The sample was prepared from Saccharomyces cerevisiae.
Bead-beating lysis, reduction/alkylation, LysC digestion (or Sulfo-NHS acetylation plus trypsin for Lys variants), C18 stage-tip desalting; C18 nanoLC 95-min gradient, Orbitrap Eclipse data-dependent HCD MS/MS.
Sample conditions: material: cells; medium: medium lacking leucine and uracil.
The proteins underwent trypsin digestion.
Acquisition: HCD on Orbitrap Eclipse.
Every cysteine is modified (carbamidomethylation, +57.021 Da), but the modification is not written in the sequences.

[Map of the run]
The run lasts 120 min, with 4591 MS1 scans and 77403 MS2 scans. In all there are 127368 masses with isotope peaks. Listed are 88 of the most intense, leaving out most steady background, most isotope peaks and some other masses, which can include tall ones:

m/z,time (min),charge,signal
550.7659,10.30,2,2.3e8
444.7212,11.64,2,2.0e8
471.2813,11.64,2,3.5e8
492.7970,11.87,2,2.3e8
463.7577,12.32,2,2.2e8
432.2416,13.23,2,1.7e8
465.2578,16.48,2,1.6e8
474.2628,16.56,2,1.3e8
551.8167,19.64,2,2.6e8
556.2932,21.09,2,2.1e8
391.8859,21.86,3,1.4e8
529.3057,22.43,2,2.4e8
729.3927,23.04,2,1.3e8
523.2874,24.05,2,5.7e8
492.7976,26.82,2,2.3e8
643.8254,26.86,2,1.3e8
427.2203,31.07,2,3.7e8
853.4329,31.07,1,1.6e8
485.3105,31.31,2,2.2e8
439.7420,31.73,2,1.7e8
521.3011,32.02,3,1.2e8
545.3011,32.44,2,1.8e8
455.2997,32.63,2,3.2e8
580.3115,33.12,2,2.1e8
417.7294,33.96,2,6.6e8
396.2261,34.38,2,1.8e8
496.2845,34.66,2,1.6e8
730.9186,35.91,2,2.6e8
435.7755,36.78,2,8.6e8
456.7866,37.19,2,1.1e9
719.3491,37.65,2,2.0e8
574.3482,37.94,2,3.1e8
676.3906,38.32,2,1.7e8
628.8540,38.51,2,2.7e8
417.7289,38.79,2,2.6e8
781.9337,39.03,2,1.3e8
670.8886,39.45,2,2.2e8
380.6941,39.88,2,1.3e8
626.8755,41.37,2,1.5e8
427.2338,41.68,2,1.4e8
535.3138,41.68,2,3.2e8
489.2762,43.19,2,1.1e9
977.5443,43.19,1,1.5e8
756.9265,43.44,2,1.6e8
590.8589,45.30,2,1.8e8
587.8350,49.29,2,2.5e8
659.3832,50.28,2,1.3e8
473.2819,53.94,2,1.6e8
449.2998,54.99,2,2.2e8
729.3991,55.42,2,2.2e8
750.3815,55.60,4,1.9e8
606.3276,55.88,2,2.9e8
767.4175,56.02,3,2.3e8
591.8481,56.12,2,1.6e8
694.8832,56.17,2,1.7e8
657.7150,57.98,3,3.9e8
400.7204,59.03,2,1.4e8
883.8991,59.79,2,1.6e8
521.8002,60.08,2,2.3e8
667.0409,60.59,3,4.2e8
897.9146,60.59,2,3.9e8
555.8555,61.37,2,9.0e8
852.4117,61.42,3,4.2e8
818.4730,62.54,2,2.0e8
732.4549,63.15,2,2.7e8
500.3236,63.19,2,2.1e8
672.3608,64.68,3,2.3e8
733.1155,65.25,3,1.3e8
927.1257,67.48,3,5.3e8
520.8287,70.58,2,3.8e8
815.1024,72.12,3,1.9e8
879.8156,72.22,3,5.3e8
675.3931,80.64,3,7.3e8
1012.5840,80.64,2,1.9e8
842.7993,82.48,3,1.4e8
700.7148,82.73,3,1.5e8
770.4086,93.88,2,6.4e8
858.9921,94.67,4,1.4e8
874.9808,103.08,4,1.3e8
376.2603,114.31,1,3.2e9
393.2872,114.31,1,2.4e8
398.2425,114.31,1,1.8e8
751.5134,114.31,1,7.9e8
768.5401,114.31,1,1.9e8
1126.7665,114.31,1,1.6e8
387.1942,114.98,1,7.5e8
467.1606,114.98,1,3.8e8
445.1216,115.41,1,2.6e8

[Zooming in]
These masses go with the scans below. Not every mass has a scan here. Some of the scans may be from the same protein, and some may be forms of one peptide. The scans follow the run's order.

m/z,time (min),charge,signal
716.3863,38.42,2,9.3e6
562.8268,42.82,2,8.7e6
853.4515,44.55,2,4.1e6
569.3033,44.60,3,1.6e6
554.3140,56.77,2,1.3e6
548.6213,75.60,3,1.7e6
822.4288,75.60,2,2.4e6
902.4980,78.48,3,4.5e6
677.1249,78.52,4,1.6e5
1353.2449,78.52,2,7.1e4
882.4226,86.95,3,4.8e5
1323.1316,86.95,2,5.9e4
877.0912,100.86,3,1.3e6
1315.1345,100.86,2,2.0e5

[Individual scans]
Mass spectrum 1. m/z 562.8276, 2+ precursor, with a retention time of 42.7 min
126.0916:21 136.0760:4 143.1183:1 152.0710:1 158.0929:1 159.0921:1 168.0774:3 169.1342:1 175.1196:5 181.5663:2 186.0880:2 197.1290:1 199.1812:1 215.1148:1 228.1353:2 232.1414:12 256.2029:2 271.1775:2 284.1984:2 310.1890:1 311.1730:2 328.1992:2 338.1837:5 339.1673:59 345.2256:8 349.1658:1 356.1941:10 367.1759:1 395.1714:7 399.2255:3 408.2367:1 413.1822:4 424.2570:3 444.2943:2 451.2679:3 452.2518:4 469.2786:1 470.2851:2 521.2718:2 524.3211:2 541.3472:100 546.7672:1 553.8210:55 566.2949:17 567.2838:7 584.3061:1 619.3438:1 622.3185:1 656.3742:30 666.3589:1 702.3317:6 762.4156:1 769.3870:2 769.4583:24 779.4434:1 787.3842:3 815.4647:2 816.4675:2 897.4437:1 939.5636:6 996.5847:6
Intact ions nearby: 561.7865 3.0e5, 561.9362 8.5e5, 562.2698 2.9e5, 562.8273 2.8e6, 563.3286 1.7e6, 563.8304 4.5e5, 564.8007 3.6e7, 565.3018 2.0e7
Interpreted peaks:
175.1196,y_1 +R
232.1414,y_2 +G
345.2256,y_3 +I
444.2943,y_4 +V
541.3472,y_5 +P
271.1775,y_5²⁺
656.3742,y_6 +D
769.4583,y_7 +L
939.5636,y_8 +K(ac)
470.2851,y_8²⁺
996.5847,y_9 +G
186.0880,b_2 +QG
356.1941,b_3 +K(ac)
469.2786,b_4 +L
584.3061,b_5 +D
215.1148,y_2-NH3
524.3211,y_5-NH3
168.0774,b_2-H2O
338.1837,b_3-H2O
339.1673,b_3-NH3
451.2679,b_4-H2O
452.2518,b_4-NH3
566.2949,b_5-H2O
567.2838,b_5-NH3
762.4156,b_7-H2O
158.0929,a_2
328.1992,a_3
553.8210,precursor-H2O²⁺
169.1342,int(PV-CO)
197.1290,int(PV)
228.1353,int(GK(ac))
256.2029,int(K(ac)L-CO)
284.1984,int(K(ac)L)
399.2255,int(K(ac)LD)
126.0916,imm K(ac)-NH3
143.1183,imm K(ac)
Suggested sequence: QGK(ac)LDPVIGR 0.99
Protein: Heat shock protein 104 (HSP104, P31539)

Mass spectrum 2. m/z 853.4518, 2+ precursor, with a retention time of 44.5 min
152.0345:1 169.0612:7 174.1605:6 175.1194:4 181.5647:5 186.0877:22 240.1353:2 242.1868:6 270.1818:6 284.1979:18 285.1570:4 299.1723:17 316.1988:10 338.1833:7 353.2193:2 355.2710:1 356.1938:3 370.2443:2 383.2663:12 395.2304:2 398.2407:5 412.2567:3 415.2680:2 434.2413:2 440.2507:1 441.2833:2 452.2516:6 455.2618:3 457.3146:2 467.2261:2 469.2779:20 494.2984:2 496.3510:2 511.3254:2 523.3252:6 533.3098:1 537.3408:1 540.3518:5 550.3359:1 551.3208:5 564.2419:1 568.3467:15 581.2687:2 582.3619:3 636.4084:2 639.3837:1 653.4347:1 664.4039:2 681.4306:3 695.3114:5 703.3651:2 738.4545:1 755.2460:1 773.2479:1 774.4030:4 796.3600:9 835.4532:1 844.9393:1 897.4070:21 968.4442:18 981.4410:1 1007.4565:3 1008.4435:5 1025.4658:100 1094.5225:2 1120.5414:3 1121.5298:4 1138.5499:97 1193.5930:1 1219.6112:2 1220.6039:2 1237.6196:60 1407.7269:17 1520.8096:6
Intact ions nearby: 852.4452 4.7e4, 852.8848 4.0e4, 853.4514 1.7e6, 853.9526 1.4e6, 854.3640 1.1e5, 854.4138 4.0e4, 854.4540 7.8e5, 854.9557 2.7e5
Interpreted peaks:
175.1194,y_1 +R
338.1833,y_2 +Y
467.2261,y_3 +E
581.2687,y_4 +N
695.3114,y_5 +N
796.3600,y_6 +T
897.4070,y_7 +T
968.4442,y_8 +A
1025.4658,y_9 +G
1138.5499,y_10 +I
1237.6196,y_11 +V
1407.7269,y_12 +K(ac)
1520.8096,y_13 +L
186.0877,b_2 +GQ
299.1723,b_3 +L
469.2779,b_4 +K(ac)
568.3467,b_5 +V
681.4306,b_6 +I
738.4545,b_7 +G
564.2419,y_4-NH3
1007.4565,y_9-H2O
1008.4435,y_9-NH3
1120.5414,y_10-H2O
1121.5298,y_10-NH3
1219.6112,y_11-H2O
1220.6039,y_11-NH3
169.0612,b_2-NH3
452.2516,b_4-NH3
550.3359,b_5-H2O
551.3208,b_5-NH3
664.4039,b_6-NH3
441.2833,a_4
540.3518,a_5
653.4347,a_6
844.9393,precursor-NH3²⁺
242.1868,int(K(ac)V-CO)
270.1818,int(K(ac)V)
284.1979,int(LK(ac))
383.2663,int(LK(ac)V)
412.2567,int(QLK(ac))
496.3510,int(LK(ac)VI)
511.3254,int(QLK(ac)V)
Suggested sequence: GQLK(ac)VIGATTNNEYR 0.99
Protein: Heat shock protein 104 (HSP104, P31539)

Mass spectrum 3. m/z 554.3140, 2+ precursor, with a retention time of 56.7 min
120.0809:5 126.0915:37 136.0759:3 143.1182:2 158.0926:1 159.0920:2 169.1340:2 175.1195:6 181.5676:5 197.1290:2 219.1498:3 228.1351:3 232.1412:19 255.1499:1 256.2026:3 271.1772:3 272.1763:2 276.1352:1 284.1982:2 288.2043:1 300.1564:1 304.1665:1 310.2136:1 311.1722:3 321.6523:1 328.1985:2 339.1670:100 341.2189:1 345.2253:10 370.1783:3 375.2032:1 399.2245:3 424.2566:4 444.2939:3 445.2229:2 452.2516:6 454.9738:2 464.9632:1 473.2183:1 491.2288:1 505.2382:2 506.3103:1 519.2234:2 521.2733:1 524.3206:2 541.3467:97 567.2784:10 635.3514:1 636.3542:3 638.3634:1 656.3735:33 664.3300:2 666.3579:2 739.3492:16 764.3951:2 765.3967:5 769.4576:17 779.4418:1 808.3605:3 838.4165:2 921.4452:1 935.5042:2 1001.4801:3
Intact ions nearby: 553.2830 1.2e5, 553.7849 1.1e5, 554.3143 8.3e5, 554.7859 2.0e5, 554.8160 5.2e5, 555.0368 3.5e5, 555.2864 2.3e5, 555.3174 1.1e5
Relative to scan 1, this peptide measures about 17.03 Da lighter. Recurring here: that scan's y_1, y_2, y_3, y_4, y_5, y_5²⁺, y_6 and y_7. Moved by the same mass: scan 1's b_3 to 339.1670, b_4 to 452.2516, b_5 to 567.2784.
Interpreted peaks:
175.1195,y_1 +R
232.1412,y_2 +G
345.2253,y_3 +I
444.2939,y_4 +V
541.3467,y_5 +P
271.1772,y_5²⁺
656.3735,y_6 +D
769.4576,y_7 +L
339.1670,b_3 +(pyro)-QGK(ac)
452.2516,b_4 +L
567.2784,b_5 +D
664.3300,b_6 +P
158.0926,y_1-NH3
328.1985,y_3-NH3
524.3206,y_5-NH3
638.3634,y_6-H2O
311.1722,a_3
424.2566,a_4
169.1340,int(PV-CO)
197.1290,int(PV)
228.1351,int(GK(ac))
256.2026,int(K(ac)L-CO)
284.1982,int(K(ac)L)
310.2136,int(PVI)
341.2189,int(GK(ac)L)
399.2245,int(K(ac)LD)
126.0915,imm K(ac)-NH3
143.1182,imm K(ac)
Suggested sequence: (pyro)-QGK(ac)LDPVIGR 0.99
Protein: Heat shock protein 104 (HSP104, P31539)

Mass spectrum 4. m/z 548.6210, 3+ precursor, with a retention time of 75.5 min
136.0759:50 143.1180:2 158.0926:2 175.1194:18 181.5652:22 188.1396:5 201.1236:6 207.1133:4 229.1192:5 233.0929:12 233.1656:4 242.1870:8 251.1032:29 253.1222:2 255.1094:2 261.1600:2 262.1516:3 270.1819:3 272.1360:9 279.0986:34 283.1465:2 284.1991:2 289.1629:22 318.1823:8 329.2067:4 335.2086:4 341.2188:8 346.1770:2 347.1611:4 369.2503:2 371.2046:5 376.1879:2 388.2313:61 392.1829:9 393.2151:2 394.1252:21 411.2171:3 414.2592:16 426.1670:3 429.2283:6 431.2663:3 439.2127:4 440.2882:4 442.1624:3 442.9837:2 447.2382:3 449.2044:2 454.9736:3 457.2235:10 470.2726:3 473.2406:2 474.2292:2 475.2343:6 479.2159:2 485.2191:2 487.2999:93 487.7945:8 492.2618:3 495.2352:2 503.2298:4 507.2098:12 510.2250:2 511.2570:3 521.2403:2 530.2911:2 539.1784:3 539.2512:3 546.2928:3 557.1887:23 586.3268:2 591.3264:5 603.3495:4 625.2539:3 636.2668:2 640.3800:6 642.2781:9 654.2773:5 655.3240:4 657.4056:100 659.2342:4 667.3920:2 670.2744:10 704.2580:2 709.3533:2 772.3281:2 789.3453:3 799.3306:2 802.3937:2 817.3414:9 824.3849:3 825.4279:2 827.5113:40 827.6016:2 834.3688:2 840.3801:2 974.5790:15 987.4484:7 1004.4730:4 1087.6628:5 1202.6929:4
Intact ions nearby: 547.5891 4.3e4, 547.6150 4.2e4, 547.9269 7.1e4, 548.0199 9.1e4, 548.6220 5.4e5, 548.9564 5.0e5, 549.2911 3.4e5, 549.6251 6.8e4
Interpreted peaks:
175.1194,y_1 +R
289.1629,y_2 +N
388.2313,y_3 +V
487.2999,y_4 +V
657.4056,y_5 +K(ac)
329.2067,y_5²⁺
827.5113,y_6 +K(ac)
414.2592,y_6²⁺
974.5790,y_7 +F
487.7945,y_7²⁺
1087.6628,y_8 +L
1202.6929,y_9 +D
279.0986,b_2 +YD
442.1624,b_3 +Y
557.1887,b_4 +D
670.2744,b_5 +L
817.3414,b_6 +F
987.4484,b_7 +K(ac)
158.0926,y_1-NH3
272.1360,y_2-NH3
371.2046,y_3-NH3
470.2726,y_4-NH3
640.3800,y_5-NH3
539.1784,b_4-H2O
799.3306,b_6-H2O
485.2191,b_7-H2O²⁺
251.1032,a_2
642.2781,a_5
789.3453,a_6
201.1236,int(DL-CO)
229.1192,int(DL)
233.1656,int(LF-CO)
242.1870,int(K(ac)V-CO)
261.1600,int(LF)
270.1819,int(K(ac)V)
318.1823,int(FK(ac))
341.2188,int(K(ac)K(ac))
369.2503,int(K(ac)VV)
376.1879,int(DLF)
392.1829,int(YDL)
394.1252,int(DYD)
431.2663,int(LFK(ac))
440.2882,int(K(ac)K(ac)V)
507.2098,int(DYDL)
539.2512,int(YDLF)
546.2928,int(DLFK(ac))
136.0759,imm Y
143.1180,imm K(ac)
Suggested sequence: YDYDLFK(ac)K(ac)VVNR 0.90
Protein: Heat shock protein 104 (HSP104, P31539)

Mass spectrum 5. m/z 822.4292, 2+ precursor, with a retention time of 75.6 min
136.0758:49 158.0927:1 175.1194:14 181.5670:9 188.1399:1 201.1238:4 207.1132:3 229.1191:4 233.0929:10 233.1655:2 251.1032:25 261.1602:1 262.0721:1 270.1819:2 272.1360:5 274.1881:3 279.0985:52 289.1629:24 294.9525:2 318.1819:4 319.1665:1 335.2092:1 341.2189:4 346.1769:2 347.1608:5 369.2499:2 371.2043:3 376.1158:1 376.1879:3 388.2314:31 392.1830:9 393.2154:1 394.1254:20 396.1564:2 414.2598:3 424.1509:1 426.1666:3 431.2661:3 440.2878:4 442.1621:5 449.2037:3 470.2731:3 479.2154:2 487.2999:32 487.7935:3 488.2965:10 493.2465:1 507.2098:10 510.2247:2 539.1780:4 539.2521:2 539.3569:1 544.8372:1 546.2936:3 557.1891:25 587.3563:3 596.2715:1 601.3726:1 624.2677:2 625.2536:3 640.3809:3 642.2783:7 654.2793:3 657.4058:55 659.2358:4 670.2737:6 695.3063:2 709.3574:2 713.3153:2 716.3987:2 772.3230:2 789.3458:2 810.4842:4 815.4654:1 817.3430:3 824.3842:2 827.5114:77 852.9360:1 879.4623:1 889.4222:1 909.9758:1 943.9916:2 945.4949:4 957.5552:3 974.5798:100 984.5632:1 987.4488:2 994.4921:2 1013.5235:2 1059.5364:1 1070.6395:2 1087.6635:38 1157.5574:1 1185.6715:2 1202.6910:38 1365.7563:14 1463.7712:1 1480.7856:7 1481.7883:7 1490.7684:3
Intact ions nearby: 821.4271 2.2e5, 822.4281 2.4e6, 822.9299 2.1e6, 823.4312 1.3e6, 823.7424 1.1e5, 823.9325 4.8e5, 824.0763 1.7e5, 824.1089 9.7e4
The same neutral mass as scan 4, at another charge and at about the same time. Shared peaks include scan 4's y_4, y_5, y_6, y_6²⁺, y_7, y_7²⁺, y_8 and y_9.
Interpreted peaks:
175.1194,y_1 +R
289.1629,y_2 +N
388.2314,y_3 +V
487.2999,y_4 +V
657.4058,y_5 +K(ac)
827.5114,y_6 +K(ac)
414.2598,y_6²⁺
974.5798,y_7 +F
487.7935,y_7²⁺
1087.6635,y_8 +L
1202.6910,y_9 +D
1365.7563,y_10 +Y
1480.7856,y_11 +D
279.0985,b_2 +YD
442.1621,b_3 +Y
557.1891,b_4 +D
670.2737,b_5 +L
817.3430,b_6 +F
987.4488,b_7 +K(ac)
1157.5574,b_8 +K(ac)
158.0927,y_1-NH3
272.1360,y_2-NH3
371.2043,y_3-NH3
470.2731,y_4-NH3
640.3809,y_5-NH3
810.4842,y_6-NH3
957.5552,y_7-NH3
1070.6395,y_8-NH3
1185.6715,y_9-NH3
424.1509,b_3-H2O
539.1780,b_4-H2O
251.1032,a_2
642.2783,a_5
789.3458,a_6
201.1238,int(DL-CO)
229.1191,int(DL)
233.1655,int(LF-CO)
261.1602,int(LF)
270.1819,int(K(ac)V)
318.1819,int(FK(ac))
341.2189,int(K(ac)K(ac))
369.2499,int(K(ac)VV)
376.1879,int(DLF)
392.1830,int(YDL)
394.1254,int(DYD)
431.2661,int(LFK(ac))
440.2878,int(K(ac)K(ac)V)
507.2098,int(DYDL)
539.2521,int(YDLF)
539.3569,int(K(ac)K(ac)VV)
546.2936,int(DLFK(ac))
587.3563,int(FK(ac)K(ac)V)
601.3726,int(LFK(ac)K(ac))
136.0758,imm Y
1481.7883,y_11 13C
Suggested sequence: YDYDLFK(ac)K(ac)VVNR 0.90
Protein: Heat shock protein 104 (HSP104, P31539)

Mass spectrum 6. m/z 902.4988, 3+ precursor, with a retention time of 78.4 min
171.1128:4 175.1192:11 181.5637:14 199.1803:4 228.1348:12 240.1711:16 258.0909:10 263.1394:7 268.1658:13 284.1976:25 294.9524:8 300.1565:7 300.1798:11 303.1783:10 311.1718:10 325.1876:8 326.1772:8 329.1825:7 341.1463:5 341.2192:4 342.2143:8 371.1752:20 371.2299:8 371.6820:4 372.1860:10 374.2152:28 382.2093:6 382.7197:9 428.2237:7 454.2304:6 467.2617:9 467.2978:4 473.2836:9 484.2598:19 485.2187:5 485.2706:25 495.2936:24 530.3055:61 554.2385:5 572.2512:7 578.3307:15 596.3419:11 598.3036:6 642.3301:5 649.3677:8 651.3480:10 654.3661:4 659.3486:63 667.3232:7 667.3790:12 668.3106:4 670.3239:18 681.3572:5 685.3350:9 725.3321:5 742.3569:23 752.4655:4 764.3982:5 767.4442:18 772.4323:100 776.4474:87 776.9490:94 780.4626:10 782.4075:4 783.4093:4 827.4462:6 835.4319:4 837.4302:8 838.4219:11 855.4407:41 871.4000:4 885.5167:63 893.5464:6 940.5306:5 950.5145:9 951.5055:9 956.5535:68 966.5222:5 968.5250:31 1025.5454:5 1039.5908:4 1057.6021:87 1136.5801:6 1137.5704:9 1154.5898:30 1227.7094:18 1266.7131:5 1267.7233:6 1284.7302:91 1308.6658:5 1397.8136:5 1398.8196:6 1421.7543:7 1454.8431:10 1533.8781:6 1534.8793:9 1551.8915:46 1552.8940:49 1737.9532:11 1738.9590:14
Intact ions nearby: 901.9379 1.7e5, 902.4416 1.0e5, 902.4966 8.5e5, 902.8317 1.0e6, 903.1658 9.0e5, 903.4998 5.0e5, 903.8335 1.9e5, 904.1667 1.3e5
Interpreted peaks:
175.1192,y_1 +R
303.1783,y_2 +Q
374.2152,y_3 +A
473.2836,y_4 +V
530.3055,y_5 +G
659.3486,y_6 +E
772.4323,y_7 +I
885.5167,y_8 +I
956.5535,y_9 +A
1057.6021,y_10 +T
1227.7094,y_11 +K(ac)
1284.7302,y_12 +G
1397.8136,y_13 +I
1454.8431,y_14 +G
1551.8915,y_15 +P
776.4474,y_15²⁺
1737.9532,y_17 +GE
284.1976,b_2 +IK(ac)
371.2299,b_3 +S
485.2706,b_4 +N
742.3569,b_6 +PC
371.6820,b_6²⁺
855.4407,b_7 +L
428.2237,b_7²⁺
968.5250,b_8 +I
1025.5454,b_9 +G
1154.5898,b_10 +E
1308.6658,b_12 +PG
1421.7543,b_13 +I
1039.5908,y_10-H2O
1266.7131,y_12-H2O
1533.8781,y_15-H2O
767.4442,y_15-H2O²⁺
467.2617,b_4-H2O
725.3321,b_6-NH3
837.4302,b_7-H2O
838.4219,b_7-NH3
950.5145,b_8-H2O
951.5055,b_8-NH3
1136.5801,b_10-H2O
1137.5704,b_10-NH3
827.4462,a_7
940.5306,a_8
171.1128,int(IG)
228.1348,int(GK(ac))
258.0909,int(PC)
268.1658,int(PGI)
300.1565,int(IGE)
311.1718,int(GK(ac)T-H2O)
325.1876,int(PGIG)
329.1825,int(GK(ac)T)
341.1463,int(GEPG)
341.2192,int(IGK(ac))
371.1752,int(PCL)
372.1860,int(K(ac)SN)
484.2598,int(PCLI)
485.2187,int(NPCL)
495.2936,int(PGIGK(ac))
596.3419,int(PGIGK(ac)T)
670.3239,int(PCLIGE)
776.9490,y_15²⁺ 13C
1267.7233,y_12-H2O 13C
1398.8196,y_13 13C
1534.8793,y_15-H2O 13C
1552.8940,y_15 13C
1738.9590,y_17 13C
Suggested sequence: IK(ac)SNPCLIGEPGIGK(ac)TAIIEGVAQR 0.90
Protein: Heat shock protein 104 (HSP104, P31539)

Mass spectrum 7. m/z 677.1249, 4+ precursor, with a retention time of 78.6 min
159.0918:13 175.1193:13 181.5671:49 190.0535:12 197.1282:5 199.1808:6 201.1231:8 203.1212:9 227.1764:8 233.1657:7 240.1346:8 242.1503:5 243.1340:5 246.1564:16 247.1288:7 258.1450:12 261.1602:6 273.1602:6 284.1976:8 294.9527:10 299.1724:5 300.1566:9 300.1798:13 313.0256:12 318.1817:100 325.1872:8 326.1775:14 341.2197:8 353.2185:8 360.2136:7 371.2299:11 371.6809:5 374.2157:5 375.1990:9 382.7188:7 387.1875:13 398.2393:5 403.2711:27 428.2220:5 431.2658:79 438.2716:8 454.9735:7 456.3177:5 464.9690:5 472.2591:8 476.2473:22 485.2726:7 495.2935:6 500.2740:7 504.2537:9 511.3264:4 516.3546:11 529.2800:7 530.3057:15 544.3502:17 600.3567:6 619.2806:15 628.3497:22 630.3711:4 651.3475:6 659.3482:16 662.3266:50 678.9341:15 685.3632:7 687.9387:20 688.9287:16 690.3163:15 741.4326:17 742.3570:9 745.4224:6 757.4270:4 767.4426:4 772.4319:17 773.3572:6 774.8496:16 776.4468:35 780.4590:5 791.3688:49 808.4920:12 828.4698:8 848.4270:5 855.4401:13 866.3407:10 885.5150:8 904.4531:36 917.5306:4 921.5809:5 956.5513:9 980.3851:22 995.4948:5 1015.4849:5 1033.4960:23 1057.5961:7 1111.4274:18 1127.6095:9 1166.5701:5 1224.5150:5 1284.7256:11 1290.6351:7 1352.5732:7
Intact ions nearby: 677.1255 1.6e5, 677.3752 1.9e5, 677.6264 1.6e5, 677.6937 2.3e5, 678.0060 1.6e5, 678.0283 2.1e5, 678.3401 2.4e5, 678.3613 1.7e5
Same neutral mass as scan 6, in a different charge state and at about the same time. Recurring here: scan 6's y_5, y_6, y_7, y_8, y_9, y_10, y_12 and y_15²⁺.
Interpreted peaks:
175.1193,y_1 +R
374.2157,y_3 +AQ
530.3057,y_5 +GV
659.3482,y_6 +E
772.4319,y_7 +I
885.5150,y_8 +I
956.5513,y_9 +A
1057.5961,y_10 +T
1284.7256,y_12 +GK(ac)
776.4468,y_15²⁺ +PGI
284.1976,b_2 +IK(ac)
371.2299,b_3 +S
485.2726,b_4 +N
742.3570,b_6 +PC
371.6809,b_6²⁺
855.4401,b_7 +L
428.2220,b_7²⁺
767.4426,y_15-H2O²⁺
353.2185,b_3-H2O
476.2473,b_8-NH3²⁺
Suggested sequence: IK(ac)SNPCLIGEPGIGK(ac)TAIIEGVAQR 0.85; other 0.15
Protein: Heat shock protein 104 (HSP104, P31539)

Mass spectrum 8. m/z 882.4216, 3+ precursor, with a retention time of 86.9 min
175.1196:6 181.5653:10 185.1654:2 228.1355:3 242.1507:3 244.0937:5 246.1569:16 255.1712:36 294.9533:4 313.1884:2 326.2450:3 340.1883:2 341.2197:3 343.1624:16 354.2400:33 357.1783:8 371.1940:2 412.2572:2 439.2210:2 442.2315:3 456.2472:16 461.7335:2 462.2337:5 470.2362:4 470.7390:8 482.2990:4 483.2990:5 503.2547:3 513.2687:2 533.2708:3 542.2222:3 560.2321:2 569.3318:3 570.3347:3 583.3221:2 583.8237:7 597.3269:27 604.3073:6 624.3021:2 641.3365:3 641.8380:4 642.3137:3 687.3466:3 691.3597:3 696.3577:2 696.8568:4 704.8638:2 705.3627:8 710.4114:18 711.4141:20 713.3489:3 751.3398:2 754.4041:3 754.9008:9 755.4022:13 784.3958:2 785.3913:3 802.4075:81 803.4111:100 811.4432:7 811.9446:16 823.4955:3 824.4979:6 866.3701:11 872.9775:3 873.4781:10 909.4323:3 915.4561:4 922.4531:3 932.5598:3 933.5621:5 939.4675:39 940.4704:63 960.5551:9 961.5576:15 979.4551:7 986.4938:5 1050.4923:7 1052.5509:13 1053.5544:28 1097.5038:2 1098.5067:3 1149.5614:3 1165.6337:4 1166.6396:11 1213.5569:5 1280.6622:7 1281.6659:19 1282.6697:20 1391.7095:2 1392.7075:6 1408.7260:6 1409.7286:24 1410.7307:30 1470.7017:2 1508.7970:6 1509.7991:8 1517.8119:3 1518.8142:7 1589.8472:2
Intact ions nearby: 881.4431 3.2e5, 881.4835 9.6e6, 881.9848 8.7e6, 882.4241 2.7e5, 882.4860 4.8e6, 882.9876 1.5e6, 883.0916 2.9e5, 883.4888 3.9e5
Interpreted peaks:
175.1196,y_1 +R
246.1569,y_2 +A
503.2547,y_4 +EQ
604.3073,y_5 +T
751.3398,y_6 +M(ox)
866.3701,y_7 +D
979.4551,y_8 +I
1050.4923,y_9 +A
1213.5569,y_10 +Y
1470.7017,y_12 +SK(ac)
244.0937,b_3 +GAD
560.2321,b_6 +TNT
687.3466,y_6-CH4SO
915.4561,y_8-CH4SO
986.4938,y_9-CH4SO
1149.5614,y_10-CH4SO
542.2222,b_6-H2O
Suggested sequence: GADTNTPLEYLSK(ac)YAIDM(ox)TEQAR 0.90
Protein: Heat shock protein 104 (HSP104, P31539)

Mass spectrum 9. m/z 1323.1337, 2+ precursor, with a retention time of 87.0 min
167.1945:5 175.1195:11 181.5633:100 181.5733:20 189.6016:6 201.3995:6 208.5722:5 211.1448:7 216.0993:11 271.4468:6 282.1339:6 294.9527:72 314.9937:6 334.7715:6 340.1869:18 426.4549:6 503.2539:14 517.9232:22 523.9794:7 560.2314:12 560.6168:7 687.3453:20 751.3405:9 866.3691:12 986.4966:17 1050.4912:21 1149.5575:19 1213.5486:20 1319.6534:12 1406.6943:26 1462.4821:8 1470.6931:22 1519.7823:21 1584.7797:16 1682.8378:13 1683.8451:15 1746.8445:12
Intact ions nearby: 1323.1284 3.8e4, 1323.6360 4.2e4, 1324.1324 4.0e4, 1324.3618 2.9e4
Same neutral mass as scan 8, at another charge and at about the same time. Recurring here: that scan's b_6, y_1, y_4, y_6, y_7, y_9, y_10 and y_12.
Interpreted peaks:
175.1195,y_1 +R
503.2539,y_4 +EQA
751.3405,y_6 +M(ox)T
866.3691,y_7 +D
1050.4912,y_9 +AI
1213.5486,y_10 +Y
1470.6931,y_12 +SK(ac)
1746.8445,y_14 +YL
560.2314,b_6
687.3453,y_6-CH4SO
986.4966,y_9-CH4SO
1149.5575,y_10-CH4SO
1319.6534,y_11-CH4SO
1406.6943,y_12-CH4SO
1519.7823,y_13-CH4SO
1682.8378,y_14-CH4SO
216.0993,a_3
340.1869,int(PLE)
1683.8451,y_14-CH4SO 13C
Suggested sequence: GADTNTPLEYLSK(ac)YAIDM(ox)TEQAR 0.90
Protein: Heat shock protein 104 (HSP104, P31539)

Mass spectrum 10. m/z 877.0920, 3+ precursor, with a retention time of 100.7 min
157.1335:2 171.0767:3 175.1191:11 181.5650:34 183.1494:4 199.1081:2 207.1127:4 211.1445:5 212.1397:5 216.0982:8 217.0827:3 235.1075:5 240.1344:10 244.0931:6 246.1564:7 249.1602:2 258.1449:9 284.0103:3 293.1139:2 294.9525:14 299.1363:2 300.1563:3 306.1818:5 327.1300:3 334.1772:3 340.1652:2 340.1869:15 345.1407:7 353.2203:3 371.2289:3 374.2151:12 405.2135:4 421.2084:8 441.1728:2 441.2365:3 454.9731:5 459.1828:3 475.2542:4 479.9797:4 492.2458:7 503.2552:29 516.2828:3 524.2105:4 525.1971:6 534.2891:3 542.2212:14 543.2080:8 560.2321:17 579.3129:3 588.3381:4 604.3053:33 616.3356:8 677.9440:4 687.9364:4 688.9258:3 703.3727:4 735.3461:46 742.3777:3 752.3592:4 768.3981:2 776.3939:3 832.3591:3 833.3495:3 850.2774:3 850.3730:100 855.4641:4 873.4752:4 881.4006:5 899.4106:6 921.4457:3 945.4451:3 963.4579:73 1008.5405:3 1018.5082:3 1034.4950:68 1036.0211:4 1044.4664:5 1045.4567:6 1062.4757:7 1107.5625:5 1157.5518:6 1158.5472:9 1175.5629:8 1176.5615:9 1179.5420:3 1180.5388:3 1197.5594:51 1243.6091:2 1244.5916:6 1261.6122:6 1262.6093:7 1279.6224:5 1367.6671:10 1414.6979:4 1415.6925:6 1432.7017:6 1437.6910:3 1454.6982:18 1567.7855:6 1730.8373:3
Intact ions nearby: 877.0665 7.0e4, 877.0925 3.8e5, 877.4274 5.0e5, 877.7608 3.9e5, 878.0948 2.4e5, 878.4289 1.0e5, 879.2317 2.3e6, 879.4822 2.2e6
Compared with scan 8, this peptide measures about 15.99 Da lighter. Recurring here: scan 8's b_3, b_6, y_1, y_2, y_4 and y_5. Moved by the same mass: that scan's y_6 to 735.3461, y_7 to 850.3730, y_8 to 963.4579, y_9 to 1034.4950, y_10 to 1197.5594.
Interpreted peaks:
175.1191,y_1 +R
246.1564,y_2 +A
374.2151,y_3 +Q
503.2552,y_4 +E
604.3053,y_5 +T
735.3461,y_6 +M
850.3730,y_7 +D
963.4579,y_8 +I
1034.4950,y_9 +A
1197.5594,y_10 +Y
1367.6671,y_11 +K(ac)
1454.6982,y_12 +S
1567.7855,y_13 +L
1730.8373,y_14 +Y
244.0931,b_3 +GAD
345.1407,b_4 +T
459.1828,b_5 +N
560.2321,b_6 +T
899.4106,b_9 +PLE
1062.4757,b_10 +Y
1175.5629,b_11 +L
1432.7017,b_13 +SK(ac)
832.3591,y_7-H2O
833.3495,y_7-NH3
945.4451,y_8-H2O
1179.5420,y_10-H2O
1180.5388,y_10-NH3
921.4457,y_15-H2O²⁺
327.1300,b_4-H2O
441.1728,b_5-H2O
542.2212,b_6-H2O
543.2080,b_6-NH3
752.3592,b_8-H2O
881.4006,b_9-H2O
1044.4664,b_10-H2O
1045.4567,b_10-NH3
1157.5518,b_11-H2O
1244.5916,b_12-H2O
1414.6979,b_13-H2O
216.0982,a_3
183.1494,int(PL-CO)
199.1081,int(TP)
207.1127,int(YA-CO)
211.1445,int(PL)
217.0827,int(DT)
235.1075,int(YA)
240.1344,int(SK(ac)-H2O)
258.1449,int(SK(ac))
293.1139,int(EY)
300.1563,int(AID)
306.1818,int(K(ac)Y-CO)
334.1772,int(K(ac)Y)
340.1869,int(PLE)
353.2203,int(LSK(ac)-H2O)
371.2289,int(LSK(ac))
405.2135,int(K(ac)YA)
421.2084,int(SK(ac)Y)
441.2365,int(TPLE)
492.2458,int(SK(ac)YA)
534.2891,int(YLSK(ac))
616.3356,int(PLEYL)
1176.5615,b_11 13C
1415.6925,b_13-H2O 13C
Suggested sequence: GADTNTPLEYLSK(ac)YAIDMTEQAR 0.99
Protein: Heat shock protein 104 (HSP104, P31539)

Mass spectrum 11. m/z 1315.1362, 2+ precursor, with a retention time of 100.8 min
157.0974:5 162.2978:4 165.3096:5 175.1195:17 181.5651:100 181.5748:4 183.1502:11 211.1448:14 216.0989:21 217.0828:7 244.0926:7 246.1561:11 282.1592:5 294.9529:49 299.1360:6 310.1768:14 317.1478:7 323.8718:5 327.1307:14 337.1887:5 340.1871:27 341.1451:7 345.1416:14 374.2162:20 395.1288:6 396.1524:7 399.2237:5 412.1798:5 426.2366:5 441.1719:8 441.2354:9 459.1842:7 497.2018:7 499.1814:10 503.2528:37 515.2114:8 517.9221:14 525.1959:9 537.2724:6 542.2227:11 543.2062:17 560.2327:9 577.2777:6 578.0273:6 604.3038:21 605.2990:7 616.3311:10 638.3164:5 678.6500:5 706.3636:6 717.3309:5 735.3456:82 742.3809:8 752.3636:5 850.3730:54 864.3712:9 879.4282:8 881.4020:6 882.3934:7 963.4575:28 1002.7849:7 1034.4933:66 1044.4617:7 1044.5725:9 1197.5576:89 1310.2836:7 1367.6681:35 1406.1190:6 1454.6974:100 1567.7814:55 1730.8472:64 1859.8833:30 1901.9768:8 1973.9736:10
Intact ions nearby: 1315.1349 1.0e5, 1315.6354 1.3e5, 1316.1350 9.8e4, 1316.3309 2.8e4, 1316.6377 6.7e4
The same neutral mass as scan 10, at another charge and at about the same time. The peaks in common include scan 10's y_7, y_8, y_9, y_10, y_11, y_12, y_13 and y_14.
Interpreted peaks:
175.1195,y_1 +R
246.1561,y_2 +A
374.2162,y_3 +Q
503.2528,y_4 +E
604.3038,y_5 +T
735.3456,y_6 +M
850.3730,y_7 +D
963.4575,y_8 +I
1034.4933,y_9 +A
1197.5576,y_10 +Y
1367.6681,y_11 +K(ac)
1454.6974,y_12 +S
1567.7814,y_13 +L
1730.8472,y_14 +Y
1859.8833,y_15 +E
244.0926,b_3 +GAD
345.1416,b_4 +T
459.1842,b_5 +N
560.2327,b_6 +T
717.3309,y_6-H2O
327.1307,b_4-H2O
441.1719,b_5-H2O
542.2227,b_6-H2O
543.2062,b_6-NH3
752.3636,b_8-H2O
881.4020,b_9-H2O
882.3934,b_9-NH3
1044.4617,b_10-H2O
216.0989,a_3
317.1478,a_4
183.1502,int(PL-CO)
211.1448,int(PL)
217.0828,int(DT)
340.1871,int(PLE)
426.2366,int(NTPL)
441.2354,int(TPLE)
616.3311,int(PLEYL)
Suggested sequence: GADTNTPLEYLSK(ac)YAIDMTEQAR 0.99
Protein: Heat shock protein 104 (HSP104, P31539)

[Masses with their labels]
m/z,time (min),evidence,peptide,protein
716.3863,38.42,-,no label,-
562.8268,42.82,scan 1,QGK(ac)LDPVIGR,HSP104
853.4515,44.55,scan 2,GQLK(ac)VIGATTNNEYR,HSP104
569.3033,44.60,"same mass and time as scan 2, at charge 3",GQLK(ac)VIGATTNNEYR,HSP104
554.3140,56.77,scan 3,(pyro)-QGK(ac)LDPVIGR,HSP104
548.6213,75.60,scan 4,YDYDLFK(ac)K(ac)VVNR,HSP104
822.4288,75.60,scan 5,YDYDLFK(ac)K(ac)VVNR,HSP104
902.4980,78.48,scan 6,IK(ac)SNPCLIGEPGIGK(ac)TAIIEGVAQR,HSP104
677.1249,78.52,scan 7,IK(ac)SNPCLIGEPGIGK(ac)TAIIEGVAQR,HSP104
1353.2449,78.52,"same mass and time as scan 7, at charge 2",IK(ac)SNPCLIGEPGIGK(ac)TAIIEGVAQR,HSP104
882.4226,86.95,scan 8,GADTNTPLEYLSK(ac)YAIDM(ox)TEQAR,HSP104
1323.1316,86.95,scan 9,GADTNTPLEYLSK(ac)YAIDM(ox)TEQAR,HSP104
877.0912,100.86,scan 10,GADTNTPLEYLSK(ac)YAIDMTEQAR,HSP104
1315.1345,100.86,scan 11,GADTNTPLEYLSK(ac)YAIDMTEQAR,HSP104

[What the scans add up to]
- Scans 1, 2, 3, 4, 5, 6, 7, 8, 9, 10 and 11: 5 peptides of Heat shock protein 104 (HSP104, P31539). These scans cover residues 60-71, 157-189, 204-228 and 308-322 of its 908 residues.